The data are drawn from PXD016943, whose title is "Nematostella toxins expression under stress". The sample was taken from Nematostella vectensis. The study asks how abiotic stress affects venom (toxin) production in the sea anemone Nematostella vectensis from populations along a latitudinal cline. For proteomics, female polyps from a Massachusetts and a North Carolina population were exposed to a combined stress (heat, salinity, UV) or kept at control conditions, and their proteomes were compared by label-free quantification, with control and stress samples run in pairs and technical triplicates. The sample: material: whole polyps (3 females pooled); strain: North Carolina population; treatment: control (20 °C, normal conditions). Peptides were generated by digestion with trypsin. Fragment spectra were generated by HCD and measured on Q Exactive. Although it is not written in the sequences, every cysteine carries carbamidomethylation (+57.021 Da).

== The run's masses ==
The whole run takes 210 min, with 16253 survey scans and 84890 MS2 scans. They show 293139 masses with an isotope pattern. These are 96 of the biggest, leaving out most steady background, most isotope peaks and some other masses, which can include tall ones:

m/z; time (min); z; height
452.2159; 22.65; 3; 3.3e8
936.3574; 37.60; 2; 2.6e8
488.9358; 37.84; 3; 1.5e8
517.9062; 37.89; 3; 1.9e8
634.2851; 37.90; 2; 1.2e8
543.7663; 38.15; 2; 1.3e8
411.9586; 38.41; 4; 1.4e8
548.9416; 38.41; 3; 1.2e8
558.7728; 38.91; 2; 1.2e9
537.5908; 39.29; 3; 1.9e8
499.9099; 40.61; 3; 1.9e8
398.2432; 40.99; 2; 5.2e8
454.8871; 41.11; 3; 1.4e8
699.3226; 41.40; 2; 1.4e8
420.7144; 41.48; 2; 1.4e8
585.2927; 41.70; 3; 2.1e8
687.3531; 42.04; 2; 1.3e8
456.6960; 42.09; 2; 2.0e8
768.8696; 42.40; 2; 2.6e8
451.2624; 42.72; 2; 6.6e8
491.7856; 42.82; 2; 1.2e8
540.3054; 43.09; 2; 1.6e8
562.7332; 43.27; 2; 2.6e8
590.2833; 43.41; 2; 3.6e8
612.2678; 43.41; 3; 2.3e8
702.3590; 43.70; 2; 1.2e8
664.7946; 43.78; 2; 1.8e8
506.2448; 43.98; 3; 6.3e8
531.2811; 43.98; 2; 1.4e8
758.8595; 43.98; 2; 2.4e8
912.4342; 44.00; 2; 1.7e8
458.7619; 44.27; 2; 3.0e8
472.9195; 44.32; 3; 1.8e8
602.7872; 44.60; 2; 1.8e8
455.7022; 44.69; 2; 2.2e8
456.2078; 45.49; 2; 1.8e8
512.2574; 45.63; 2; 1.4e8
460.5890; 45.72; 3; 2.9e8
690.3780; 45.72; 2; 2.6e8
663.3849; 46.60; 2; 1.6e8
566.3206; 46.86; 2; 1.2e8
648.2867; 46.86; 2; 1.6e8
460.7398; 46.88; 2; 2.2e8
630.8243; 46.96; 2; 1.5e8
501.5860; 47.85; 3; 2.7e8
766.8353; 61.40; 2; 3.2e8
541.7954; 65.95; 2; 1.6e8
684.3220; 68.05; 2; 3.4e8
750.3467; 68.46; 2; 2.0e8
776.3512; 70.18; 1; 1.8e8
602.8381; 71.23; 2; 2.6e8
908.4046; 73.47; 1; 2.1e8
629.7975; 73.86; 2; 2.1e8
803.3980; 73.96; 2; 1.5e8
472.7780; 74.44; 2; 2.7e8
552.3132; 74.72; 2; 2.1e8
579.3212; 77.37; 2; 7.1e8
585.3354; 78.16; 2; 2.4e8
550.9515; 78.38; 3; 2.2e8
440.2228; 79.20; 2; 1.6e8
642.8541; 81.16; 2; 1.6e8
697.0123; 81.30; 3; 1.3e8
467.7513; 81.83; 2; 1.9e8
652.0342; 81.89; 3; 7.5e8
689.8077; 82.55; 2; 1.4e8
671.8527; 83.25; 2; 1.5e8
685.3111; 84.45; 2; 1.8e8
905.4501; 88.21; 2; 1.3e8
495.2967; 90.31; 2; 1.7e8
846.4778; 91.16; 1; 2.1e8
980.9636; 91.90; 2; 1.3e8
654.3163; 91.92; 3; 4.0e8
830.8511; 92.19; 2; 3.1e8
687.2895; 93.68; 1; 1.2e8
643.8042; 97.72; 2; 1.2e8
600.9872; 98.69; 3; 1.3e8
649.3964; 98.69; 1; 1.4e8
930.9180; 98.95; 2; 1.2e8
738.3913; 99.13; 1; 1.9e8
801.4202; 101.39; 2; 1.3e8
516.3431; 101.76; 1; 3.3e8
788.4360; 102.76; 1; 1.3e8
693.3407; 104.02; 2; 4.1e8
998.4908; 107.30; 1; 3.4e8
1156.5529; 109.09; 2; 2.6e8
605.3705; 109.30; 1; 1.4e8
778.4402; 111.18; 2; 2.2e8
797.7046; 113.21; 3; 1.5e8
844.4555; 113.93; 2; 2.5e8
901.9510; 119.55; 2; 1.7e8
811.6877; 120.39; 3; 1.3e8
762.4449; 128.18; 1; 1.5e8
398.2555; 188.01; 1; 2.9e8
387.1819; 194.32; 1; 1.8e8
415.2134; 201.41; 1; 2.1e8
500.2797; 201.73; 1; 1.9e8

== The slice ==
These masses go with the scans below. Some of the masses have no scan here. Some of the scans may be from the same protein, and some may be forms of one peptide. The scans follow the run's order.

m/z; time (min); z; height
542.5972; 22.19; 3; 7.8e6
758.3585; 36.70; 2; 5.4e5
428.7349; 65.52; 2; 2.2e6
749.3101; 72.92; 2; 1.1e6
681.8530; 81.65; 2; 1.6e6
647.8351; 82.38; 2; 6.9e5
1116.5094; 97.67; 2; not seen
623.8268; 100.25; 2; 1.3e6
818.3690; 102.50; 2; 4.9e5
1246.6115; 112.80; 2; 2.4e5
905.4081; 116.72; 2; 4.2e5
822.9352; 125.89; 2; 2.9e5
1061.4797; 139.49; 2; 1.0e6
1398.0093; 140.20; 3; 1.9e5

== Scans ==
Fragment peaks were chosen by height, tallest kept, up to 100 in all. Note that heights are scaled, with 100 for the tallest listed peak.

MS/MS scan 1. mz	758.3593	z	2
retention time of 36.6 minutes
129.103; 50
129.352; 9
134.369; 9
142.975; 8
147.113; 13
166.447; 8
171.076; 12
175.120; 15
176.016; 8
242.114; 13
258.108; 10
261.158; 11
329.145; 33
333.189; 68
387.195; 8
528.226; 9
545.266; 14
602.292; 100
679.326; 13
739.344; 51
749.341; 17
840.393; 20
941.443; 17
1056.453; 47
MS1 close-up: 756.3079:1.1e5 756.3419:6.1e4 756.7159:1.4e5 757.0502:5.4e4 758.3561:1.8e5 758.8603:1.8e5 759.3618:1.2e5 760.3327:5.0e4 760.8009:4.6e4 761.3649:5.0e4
Proposed sequence: ASTSLDTTHGPDTGR
Estimated confidence: high, 99%
Could also be: none found
Labelled peaks:
602.292  y6
333.189  y3
739.344  y7
1056.453  y10
329.145  b4-H2O
840.393  y8
749.341  parent-H2O(2+)
941.443  y9
175.120  y1
545.266  y5
242.114  b3-H2O
679.326  y13(2+)

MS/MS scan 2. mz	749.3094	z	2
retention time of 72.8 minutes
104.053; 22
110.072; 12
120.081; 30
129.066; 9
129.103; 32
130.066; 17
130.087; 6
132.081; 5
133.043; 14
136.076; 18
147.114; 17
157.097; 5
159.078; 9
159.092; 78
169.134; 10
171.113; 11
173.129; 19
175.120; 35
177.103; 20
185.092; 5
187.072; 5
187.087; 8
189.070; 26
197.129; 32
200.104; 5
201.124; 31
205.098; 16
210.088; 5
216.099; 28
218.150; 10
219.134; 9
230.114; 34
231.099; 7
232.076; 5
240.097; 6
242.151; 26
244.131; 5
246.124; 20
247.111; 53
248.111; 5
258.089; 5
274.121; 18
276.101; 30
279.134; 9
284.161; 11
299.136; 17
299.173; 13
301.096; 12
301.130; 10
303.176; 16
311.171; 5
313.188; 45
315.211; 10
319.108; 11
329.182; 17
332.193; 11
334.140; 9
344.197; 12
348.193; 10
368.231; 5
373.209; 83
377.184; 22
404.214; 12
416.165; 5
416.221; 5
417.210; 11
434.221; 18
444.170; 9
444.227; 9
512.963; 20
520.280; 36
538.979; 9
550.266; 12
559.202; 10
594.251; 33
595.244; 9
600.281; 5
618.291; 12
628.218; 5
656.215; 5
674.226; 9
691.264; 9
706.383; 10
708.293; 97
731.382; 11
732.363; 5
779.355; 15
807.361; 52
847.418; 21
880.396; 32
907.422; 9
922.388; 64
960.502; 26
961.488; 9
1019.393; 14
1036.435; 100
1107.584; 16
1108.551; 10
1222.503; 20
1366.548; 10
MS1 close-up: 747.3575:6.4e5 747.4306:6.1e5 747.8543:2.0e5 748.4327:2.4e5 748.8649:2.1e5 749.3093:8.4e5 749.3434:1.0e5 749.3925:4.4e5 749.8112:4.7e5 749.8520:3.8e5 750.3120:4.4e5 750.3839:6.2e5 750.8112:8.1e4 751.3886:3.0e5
Proposed sequence: MGSWNDVNCMQR
Estimated confidence: high, 99%
Could also be: none found
Labelled peaks:
1036.435  y8
708.293  y5
159.092  imm. W
922.388  y7
807.361  y6
175.120  y1
594.251  y4
276.101  b3
189.070  b2
104.053  imm. M
1222.503  y9
434.221  y3
303.176  y2
133.043  imm. C(cam)
1019.393  y8-NH3
559.202  b5-NH3
444.170  b4-H2O
674.226  b6-NH3
258.089  b3-H2O
248.111  a3
Further peaks fit a co-eluting peptide: ASCAFITDQVGEAK, charge 2, m/z 748.86; its peaks: y1 147.114, b2 159.078, y2 218.150, b3 319.108, y4 404.214, y8 847.418, y9 960.502

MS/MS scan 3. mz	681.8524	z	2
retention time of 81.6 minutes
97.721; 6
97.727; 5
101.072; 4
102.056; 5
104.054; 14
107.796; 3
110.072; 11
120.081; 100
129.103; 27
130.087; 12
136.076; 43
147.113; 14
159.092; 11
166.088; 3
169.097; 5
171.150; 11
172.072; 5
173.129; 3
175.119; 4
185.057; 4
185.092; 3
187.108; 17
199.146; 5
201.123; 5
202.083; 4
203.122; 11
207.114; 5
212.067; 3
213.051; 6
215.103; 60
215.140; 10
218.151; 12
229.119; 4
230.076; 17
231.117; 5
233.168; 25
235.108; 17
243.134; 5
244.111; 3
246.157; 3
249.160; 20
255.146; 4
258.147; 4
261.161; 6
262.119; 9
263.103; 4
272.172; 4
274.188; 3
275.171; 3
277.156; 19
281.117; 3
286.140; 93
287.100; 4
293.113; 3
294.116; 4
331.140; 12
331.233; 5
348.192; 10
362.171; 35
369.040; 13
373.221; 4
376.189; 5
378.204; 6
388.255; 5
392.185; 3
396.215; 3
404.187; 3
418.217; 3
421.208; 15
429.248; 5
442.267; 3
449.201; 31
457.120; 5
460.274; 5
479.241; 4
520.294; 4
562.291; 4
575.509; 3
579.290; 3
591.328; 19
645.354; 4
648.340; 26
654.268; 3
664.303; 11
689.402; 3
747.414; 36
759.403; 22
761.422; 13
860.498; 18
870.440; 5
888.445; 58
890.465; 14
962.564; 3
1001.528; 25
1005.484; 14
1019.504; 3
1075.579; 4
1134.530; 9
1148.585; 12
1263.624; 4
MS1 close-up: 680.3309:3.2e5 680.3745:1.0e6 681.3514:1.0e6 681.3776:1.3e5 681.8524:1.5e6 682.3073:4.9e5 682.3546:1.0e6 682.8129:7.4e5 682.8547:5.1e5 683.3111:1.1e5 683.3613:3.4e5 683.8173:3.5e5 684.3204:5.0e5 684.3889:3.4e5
Proposed sequence: VDFIENNAELAK
Estimated confidence: high, 99%
Could also be: none found
Labelled peaks:
120.081  imm. F
215.103  b2
888.445  y8
362.171  b3
129.103  y1-H2O
1001.528  y9
759.403  y7
187.108  a2
147.113  y1
1148.585  y10
130.087  y1-NH3
218.151  y2
460.274  y4
102.056  imm. E
376.189  internal-DFI
201.123  y2-NH3
870.440  y8-H2O
331.233  y3
1263.624  y11
645.354  y6
442.267  y4-H2O

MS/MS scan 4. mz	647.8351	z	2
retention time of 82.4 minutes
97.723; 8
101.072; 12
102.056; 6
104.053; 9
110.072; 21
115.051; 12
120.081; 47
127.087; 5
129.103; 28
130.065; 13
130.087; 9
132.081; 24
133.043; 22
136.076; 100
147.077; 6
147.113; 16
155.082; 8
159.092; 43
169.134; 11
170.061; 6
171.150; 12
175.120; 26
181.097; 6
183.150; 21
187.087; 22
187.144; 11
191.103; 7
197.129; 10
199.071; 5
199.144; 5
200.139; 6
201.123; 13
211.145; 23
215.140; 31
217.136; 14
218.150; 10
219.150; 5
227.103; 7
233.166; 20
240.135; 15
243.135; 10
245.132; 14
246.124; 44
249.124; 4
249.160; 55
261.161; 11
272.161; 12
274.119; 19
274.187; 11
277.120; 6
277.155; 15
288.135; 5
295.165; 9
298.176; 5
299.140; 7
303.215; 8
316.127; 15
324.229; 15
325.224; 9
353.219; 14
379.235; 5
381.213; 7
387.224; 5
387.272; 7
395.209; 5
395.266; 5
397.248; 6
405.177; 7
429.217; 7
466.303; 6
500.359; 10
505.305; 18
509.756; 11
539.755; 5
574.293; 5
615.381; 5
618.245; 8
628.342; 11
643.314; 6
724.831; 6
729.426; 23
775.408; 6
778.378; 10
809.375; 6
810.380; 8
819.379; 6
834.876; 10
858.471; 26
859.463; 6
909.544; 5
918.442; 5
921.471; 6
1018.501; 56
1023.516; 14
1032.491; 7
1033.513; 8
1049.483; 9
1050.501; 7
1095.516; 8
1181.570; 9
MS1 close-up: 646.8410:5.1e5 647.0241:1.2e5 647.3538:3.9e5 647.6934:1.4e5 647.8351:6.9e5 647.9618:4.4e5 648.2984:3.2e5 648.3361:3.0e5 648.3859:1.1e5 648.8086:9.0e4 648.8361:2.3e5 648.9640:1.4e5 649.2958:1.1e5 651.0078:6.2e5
Proposed sequence: LYCENDLLVR
Estimated confidence: fairly high, 90%
Could also be: none found
Labelled peaks:
136.076  imm. Y
1018.501  y8
249.160  a2
858.471  y7
175.120  y1
729.426  y6
133.043  imm. C(cam)
277.155  b2
274.187  y2
509.756  y8(2+)
500.359  y4
1181.570  y9
387.272  y3
102.056  imm. E
615.381  y5

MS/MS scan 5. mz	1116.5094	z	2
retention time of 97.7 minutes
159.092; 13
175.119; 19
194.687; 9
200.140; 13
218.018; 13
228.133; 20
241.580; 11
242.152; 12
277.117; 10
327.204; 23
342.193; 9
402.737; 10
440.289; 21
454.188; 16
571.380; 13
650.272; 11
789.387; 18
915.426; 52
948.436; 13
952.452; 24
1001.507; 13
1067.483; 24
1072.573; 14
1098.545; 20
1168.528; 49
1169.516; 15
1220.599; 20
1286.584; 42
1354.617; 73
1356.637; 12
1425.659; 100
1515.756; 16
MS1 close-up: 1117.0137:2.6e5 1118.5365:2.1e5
Proposed sequence: LGYSNDGVAWTDYTENGNVR at M+1
Estimated confidence: fairly high, 85%
Could also be: none found
Labelled peaks:
1425.659  y12
1354.617  y11
1168.528  y10
1067.483  y9
952.452  y8
228.133  internal-GVA
175.119  y1
789.387  y7
159.092  imm. W
650.272  b6

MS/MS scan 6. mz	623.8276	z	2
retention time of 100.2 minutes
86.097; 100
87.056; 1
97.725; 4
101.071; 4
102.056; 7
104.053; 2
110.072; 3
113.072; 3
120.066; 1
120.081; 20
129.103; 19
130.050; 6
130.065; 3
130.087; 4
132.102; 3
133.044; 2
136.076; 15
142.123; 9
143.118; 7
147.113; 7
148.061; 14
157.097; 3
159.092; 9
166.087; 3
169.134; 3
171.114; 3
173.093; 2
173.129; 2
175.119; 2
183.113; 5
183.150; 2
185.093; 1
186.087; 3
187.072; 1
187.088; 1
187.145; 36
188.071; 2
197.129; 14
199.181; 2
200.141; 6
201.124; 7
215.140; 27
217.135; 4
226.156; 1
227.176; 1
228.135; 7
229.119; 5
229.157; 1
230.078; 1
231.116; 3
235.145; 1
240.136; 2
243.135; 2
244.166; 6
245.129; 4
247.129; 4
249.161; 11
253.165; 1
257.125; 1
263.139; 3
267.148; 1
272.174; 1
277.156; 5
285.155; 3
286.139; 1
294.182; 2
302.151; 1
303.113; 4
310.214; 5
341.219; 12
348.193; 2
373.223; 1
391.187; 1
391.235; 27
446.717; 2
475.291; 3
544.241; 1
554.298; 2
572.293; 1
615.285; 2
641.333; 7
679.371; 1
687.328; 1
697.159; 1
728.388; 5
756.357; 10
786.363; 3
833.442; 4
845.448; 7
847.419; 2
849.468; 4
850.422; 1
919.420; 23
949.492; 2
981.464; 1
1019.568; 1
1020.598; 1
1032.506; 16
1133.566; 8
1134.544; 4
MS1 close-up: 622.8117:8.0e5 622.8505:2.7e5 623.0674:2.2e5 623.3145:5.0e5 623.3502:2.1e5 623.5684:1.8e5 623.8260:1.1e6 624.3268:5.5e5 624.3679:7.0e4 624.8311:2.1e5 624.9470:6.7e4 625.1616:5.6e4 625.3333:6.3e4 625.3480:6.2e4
Proposed sequence: ITIYDSYPFK
Estimated confidence: high, 99%
Could also be: none found
Labelled peaks:
86.097  imm. L/I
187.145  a2
391.235  y3
215.140  b2
919.420  y7
120.081  imm. F
129.103  y1-H2O
1032.506  y8
136.076  imm. Y
197.129  b2-H2O
756.357  y6
1133.566  y9
147.113  y1
641.333  y5
310.214  b3-H2O
277.156  y2-NH3
130.087  y1-NH3
217.135  internal-PF-CO
245.129  internal-PF
294.182  y2
554.298  y4
373.223  y3-H2O

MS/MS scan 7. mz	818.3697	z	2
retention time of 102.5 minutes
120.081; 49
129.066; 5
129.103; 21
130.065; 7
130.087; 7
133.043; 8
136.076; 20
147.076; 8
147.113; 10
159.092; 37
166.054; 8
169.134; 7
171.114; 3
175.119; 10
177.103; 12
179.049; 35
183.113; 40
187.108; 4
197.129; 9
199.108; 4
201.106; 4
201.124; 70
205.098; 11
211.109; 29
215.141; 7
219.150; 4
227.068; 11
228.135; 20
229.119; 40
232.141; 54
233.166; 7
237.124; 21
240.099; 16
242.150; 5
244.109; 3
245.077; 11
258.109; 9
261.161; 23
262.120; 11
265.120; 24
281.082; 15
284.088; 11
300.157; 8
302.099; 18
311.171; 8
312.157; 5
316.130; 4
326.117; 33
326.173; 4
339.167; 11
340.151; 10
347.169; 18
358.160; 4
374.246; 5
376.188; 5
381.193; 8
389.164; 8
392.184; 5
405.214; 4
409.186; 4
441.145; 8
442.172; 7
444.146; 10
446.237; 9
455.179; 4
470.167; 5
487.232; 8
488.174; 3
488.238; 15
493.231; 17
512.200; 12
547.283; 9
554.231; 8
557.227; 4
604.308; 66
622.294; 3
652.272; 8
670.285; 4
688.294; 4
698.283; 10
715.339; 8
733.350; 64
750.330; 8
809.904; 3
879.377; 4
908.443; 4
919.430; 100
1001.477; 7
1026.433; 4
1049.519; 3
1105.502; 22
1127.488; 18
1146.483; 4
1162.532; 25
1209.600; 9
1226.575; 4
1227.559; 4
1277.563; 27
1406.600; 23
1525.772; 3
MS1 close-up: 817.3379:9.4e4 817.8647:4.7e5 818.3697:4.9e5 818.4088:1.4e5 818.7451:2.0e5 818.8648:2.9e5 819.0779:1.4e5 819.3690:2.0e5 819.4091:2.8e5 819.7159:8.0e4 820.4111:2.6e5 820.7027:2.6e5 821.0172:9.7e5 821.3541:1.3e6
Proposed sequence: EVEDGWWEGTVDGR at M+1
Estimated confidence: high, 99%
Could also be: none found
Labelled peaks:
919.430  y8
201.124  a2
604.308  y6
733.350  y7
232.141  y2
229.119  b2
159.092  imm. W
211.109  b2-H2O
1277.563  y11
1162.532  y10
1406.600  y12
1105.502  y9
302.099  internal-EDG
347.169  y3
512.200  b5-H2O
284.088  internal-EDG-H2O
245.077  internal-ED
227.068  internal-ED-H2O
698.283  b6-H2O
340.151  b3-H2O
175.119  y1
446.237  y4
547.283  y5
715.339  y7-H2O
316.130  internal-WE
358.160  b3
455.179  b4-H2O
244.109  internal-GW

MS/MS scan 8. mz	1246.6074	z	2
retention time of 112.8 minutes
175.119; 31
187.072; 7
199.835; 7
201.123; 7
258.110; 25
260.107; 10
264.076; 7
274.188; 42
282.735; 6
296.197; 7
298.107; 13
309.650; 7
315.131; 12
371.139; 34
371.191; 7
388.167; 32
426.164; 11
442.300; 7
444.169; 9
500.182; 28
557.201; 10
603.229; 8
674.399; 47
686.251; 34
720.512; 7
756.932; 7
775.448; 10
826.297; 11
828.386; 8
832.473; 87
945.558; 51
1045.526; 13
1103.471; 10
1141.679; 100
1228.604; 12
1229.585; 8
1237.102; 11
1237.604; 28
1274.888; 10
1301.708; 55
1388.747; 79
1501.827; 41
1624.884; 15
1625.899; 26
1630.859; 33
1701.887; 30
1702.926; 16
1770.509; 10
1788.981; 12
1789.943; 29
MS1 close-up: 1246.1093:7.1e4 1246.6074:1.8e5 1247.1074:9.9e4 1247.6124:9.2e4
Proposed sequence: QMQEGESAELSCPVLGTGPFVVR at M+1
Estimated confidence: high, 99%
Could also be: none found
Labelled peaks:
1141.679  y11
832.473  y8
1388.747  y13
1301.708  y12
945.558  y9
674.399  y6
274.188  y2
1501.827  y14
371.139  b3-NH3
686.251  b6-NH3
1630.859  y15
388.167  b3
175.119  y1
1701.887  y16
500.182  b4-NH3
1237.604  parent-NH3(2+)
258.110  internal-QE
315.131  internal-QEG
1237.102  parent-H2O(2+)
260.107  b2
775.448  y7
1103.471  b10
557.201  b5-NH3
201.123  internal-LS
187.072  internal-EG

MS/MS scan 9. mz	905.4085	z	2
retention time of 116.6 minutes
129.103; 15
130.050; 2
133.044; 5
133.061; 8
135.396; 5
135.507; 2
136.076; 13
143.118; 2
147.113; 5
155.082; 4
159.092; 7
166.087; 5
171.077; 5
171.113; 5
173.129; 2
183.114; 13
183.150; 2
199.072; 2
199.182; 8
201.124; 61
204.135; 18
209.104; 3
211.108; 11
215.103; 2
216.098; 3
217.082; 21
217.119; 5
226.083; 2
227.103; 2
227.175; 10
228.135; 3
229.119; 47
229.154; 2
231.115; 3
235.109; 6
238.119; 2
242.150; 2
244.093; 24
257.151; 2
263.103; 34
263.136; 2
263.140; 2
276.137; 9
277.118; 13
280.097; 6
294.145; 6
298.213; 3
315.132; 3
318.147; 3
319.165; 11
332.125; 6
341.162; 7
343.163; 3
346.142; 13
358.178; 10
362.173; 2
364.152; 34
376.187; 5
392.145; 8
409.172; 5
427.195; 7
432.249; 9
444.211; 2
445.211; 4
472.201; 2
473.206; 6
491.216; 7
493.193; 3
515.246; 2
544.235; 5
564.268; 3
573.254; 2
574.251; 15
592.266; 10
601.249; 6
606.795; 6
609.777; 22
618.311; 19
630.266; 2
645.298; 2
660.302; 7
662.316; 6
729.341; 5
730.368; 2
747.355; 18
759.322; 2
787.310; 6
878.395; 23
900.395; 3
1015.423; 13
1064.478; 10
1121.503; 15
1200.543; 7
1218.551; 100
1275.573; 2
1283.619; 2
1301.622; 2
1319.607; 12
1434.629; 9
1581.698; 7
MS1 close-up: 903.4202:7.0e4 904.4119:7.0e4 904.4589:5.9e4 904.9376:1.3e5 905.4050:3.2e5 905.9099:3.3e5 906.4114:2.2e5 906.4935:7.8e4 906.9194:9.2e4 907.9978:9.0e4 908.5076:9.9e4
Proposed sequence: EVFDTPGWMEGELDGK
Estimated confidence: high, 99%
Could also be: none found
Labelled peaks:
1218.551  y11
201.124  a2
229.119  b2
364.152  internal-FDT
263.103  internal-FD
878.395  y8
609.777  y11(2+)
217.082  internal-DT
618.311  y6
747.355  y7
204.135  y2
574.251  b5-H2O
1121.503  y10
129.103  y1-H2O
346.142  internal-FDT-H2O
1319.607  y12
319.165  y3
211.108  b2-H2O
592.266  b5
1064.478  y9
358.178  b3-H2O
432.249  y4
1434.629  y13
660.302  y12(2+)
491.216  b4
159.092  imm. W
1200.543  y11-H2O
341.162  internal-PGW
1581.698  y14
601.249  internal-PGWME
473.206  b4-H2O
235.109  internal-FD-CO
729.341  y7-H2O
147.113  y1
376.187  b3
155.082  internal-PG
564.268  a5
199.072  internal-DT-H2O
472.201  internal-PGWM
362.173  internal-VFD

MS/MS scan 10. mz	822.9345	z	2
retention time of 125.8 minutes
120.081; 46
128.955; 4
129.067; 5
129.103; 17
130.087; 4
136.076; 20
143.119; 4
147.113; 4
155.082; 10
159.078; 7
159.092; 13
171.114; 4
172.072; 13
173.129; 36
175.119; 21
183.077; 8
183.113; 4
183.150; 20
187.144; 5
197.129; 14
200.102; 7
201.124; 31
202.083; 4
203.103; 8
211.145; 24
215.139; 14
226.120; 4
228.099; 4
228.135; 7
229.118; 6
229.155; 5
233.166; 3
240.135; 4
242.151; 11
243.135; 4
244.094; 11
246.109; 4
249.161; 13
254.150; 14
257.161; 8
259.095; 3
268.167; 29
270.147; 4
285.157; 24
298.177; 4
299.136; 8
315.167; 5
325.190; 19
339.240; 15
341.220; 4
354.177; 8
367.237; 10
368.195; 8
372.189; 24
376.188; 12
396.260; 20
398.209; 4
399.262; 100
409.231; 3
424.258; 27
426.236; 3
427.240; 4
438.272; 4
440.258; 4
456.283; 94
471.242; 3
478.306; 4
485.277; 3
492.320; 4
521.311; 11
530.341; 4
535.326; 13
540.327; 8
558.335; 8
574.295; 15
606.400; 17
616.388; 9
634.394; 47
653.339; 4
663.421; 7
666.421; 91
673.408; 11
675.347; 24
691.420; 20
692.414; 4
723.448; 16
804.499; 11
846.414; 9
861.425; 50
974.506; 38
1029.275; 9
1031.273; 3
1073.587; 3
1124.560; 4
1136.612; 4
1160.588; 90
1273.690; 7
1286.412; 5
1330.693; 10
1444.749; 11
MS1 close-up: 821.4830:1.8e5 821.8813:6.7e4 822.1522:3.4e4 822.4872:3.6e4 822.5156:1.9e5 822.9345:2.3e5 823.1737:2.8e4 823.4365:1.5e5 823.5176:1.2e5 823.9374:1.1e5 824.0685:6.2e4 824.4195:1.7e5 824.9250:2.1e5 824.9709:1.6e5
Proposed sequence: TVNGIWIWTGLNDR
Estimated confidence: high, 99%
Could also be: none found
Labelled peaks:
1160.588  y9
861.425  y7
974.506  y8
173.129  a2
201.124  b2
675.347  y6
285.157  internal-NGI
372.189  b4
175.119  y1
574.295  y5
159.092  imm. W
1444.749  y12
1330.693  y11
354.177  b4-H2O
315.167  b3
183.113  b2-H2O
653.339  b6-H2O
485.277  b5

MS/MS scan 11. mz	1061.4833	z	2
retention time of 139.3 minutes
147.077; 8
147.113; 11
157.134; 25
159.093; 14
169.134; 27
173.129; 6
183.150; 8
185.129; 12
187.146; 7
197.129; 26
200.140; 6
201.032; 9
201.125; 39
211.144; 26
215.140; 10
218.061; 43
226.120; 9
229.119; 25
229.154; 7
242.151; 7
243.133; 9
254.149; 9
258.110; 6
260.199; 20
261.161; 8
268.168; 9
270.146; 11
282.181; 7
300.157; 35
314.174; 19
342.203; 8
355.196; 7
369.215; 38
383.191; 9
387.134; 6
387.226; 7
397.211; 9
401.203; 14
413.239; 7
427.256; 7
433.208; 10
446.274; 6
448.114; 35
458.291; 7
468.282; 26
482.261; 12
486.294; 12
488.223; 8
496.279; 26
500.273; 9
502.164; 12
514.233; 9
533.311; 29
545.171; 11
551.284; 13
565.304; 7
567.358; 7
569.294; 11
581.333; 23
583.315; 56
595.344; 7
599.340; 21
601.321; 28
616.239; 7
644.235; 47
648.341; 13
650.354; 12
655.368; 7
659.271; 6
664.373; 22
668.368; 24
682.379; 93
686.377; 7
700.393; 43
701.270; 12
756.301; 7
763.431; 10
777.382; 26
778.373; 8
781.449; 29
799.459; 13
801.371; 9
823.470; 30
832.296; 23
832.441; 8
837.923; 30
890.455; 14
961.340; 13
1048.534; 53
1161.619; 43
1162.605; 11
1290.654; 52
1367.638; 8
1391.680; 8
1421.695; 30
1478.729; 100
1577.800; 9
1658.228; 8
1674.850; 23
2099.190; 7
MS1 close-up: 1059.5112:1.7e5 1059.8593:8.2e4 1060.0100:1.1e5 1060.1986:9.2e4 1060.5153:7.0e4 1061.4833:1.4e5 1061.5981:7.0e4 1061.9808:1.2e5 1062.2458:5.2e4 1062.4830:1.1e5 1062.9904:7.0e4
Proposed sequence: GCDDPVGMELGTIEDSWLK
Estimated confidence: high, 99%
Could also be: none found
Labelled peaks:
1478.729  y13
1048.534  y9
1290.654  y11
644.235  b6
1161.619  y10
218.061  b2
300.157  internal-ELG
448.114  b4
837.923  y15(2+)
1421.695  y12
533.311  y4
777.382  y6
832.296  b8
1674.850  y15
260.199  y2
401.203  internal-ELGT
159.093  imm. W
890.455  y7
961.340  b9
648.341  y5
147.113  y1
545.171  b5
514.233  internal-PVGME
1577.800  y14
254.149  internal-PVG
616.239  a6
446.274  y3

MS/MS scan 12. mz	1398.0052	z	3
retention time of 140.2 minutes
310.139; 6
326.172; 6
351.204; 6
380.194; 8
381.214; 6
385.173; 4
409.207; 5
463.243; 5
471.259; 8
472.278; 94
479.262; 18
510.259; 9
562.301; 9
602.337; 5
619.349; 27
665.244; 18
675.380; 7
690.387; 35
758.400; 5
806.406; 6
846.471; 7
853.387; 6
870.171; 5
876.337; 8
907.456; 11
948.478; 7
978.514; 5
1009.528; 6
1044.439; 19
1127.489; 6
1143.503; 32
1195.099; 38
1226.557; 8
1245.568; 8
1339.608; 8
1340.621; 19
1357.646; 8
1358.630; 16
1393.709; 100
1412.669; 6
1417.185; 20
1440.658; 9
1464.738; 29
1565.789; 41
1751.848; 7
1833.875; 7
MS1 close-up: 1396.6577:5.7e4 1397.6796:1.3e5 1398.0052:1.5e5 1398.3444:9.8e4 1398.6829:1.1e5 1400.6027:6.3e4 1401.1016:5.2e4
Proposed sequence: AYDADEPNPAVTIPDMTPPDVTQSVTAPDATYGVAFPDLK at M+2
Estimated confidence: fairly high, 90%
Could also be: none found
Labelled peaks:
1393.709  y13
472.278  y4
1565.789  y15
1195.099  y23(2+)
690.387  y6
1143.503  b11
1464.738  y14
619.349  y5
1417.185  y27(2+)
1340.621  b13-NH3
1044.439  b10
479.262  internal-PNPAV
665.244  b6
510.259  internal-PPDVT
380.194  internal-PNPA
876.337  b8
1339.608  b13-H2O
1357.646  b13
846.471  y8
310.139  internal-PPD
326.172  internal-IPD
1009.528  y9
409.207  internal-PPDV
385.173  internal-TAPD

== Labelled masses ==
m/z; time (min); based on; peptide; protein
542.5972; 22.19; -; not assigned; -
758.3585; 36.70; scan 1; ASTSLDTTHGPDTGR; Macrophage mannose receptor 1-like (A7RGD7)
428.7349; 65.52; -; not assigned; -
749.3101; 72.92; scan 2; MGSWNDVNCMQR; Macrophage mannose receptor 1-like (A7RGD7)
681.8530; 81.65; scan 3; VDFIENNAELAK; SH3 domain-containing protein (A7SC74)
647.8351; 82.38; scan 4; LYCENDLLVR; Perlecan-like protein (A7SKK7)
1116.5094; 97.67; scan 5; LGYSNDGVAWTDYTENGNVR at M+1; Macrophage mannose receptor 1-like (A7RGD7)
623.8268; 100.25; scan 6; ITIYDSYPFK; Perlecan-like protein (A7SKK7)
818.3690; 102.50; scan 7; EVEDGWWEGTVDGR at M+1; SH3 domain-containing protein (A7SC74)
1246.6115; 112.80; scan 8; QMQEGESAELSCPVLGTGPFVVR at M+1; Perlecan-like protein (A7SKK7)
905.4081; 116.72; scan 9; EVFDTPGWMEGELDGK; SH3 domain-containing protein (A7SC74)
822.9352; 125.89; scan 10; TVNGIWIWTGLNDR; Macrophage mannose receptor 1-like (A7RGD7)
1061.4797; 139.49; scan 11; GCDDPVGMELGTIEDSWLK; Macrophage mannose receptor 1-like (A7RGD7)
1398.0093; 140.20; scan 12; AYDADEPNPAVTIPDMTPPDVTQSVTAPDATYGVAFPDLK at M+2; Macrophage mannose receptor 1-like (A7RGD7)

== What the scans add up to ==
- Scans 1, 2, 5, 10, 11 and 12: 6 peptides of Macrophage mannose receptor 1-like (NEMVEDRAFT_v1g196785, A7RGD7). These scans cover residues 1842-1855, 1895-1906, 2217-2236, 2285-2318 and 2686-2725 of its 2761 residues.
- Scans 3, 7 and 9: 3 peptides of SH3 domain-containing protein (NEMVEDRAFT_v1g23919, A7SC74). These scans cover residues 46-57, 109-122 and 188-203 of its 215 residues.
- Scans 4, 6 and 8: 3 peptides of Perlecan-like protein (NEMVEDRAFT_v1g213715, A7SKK7). These scans cover residues 14-36, 221-230 and 260-269 of its 327 residues.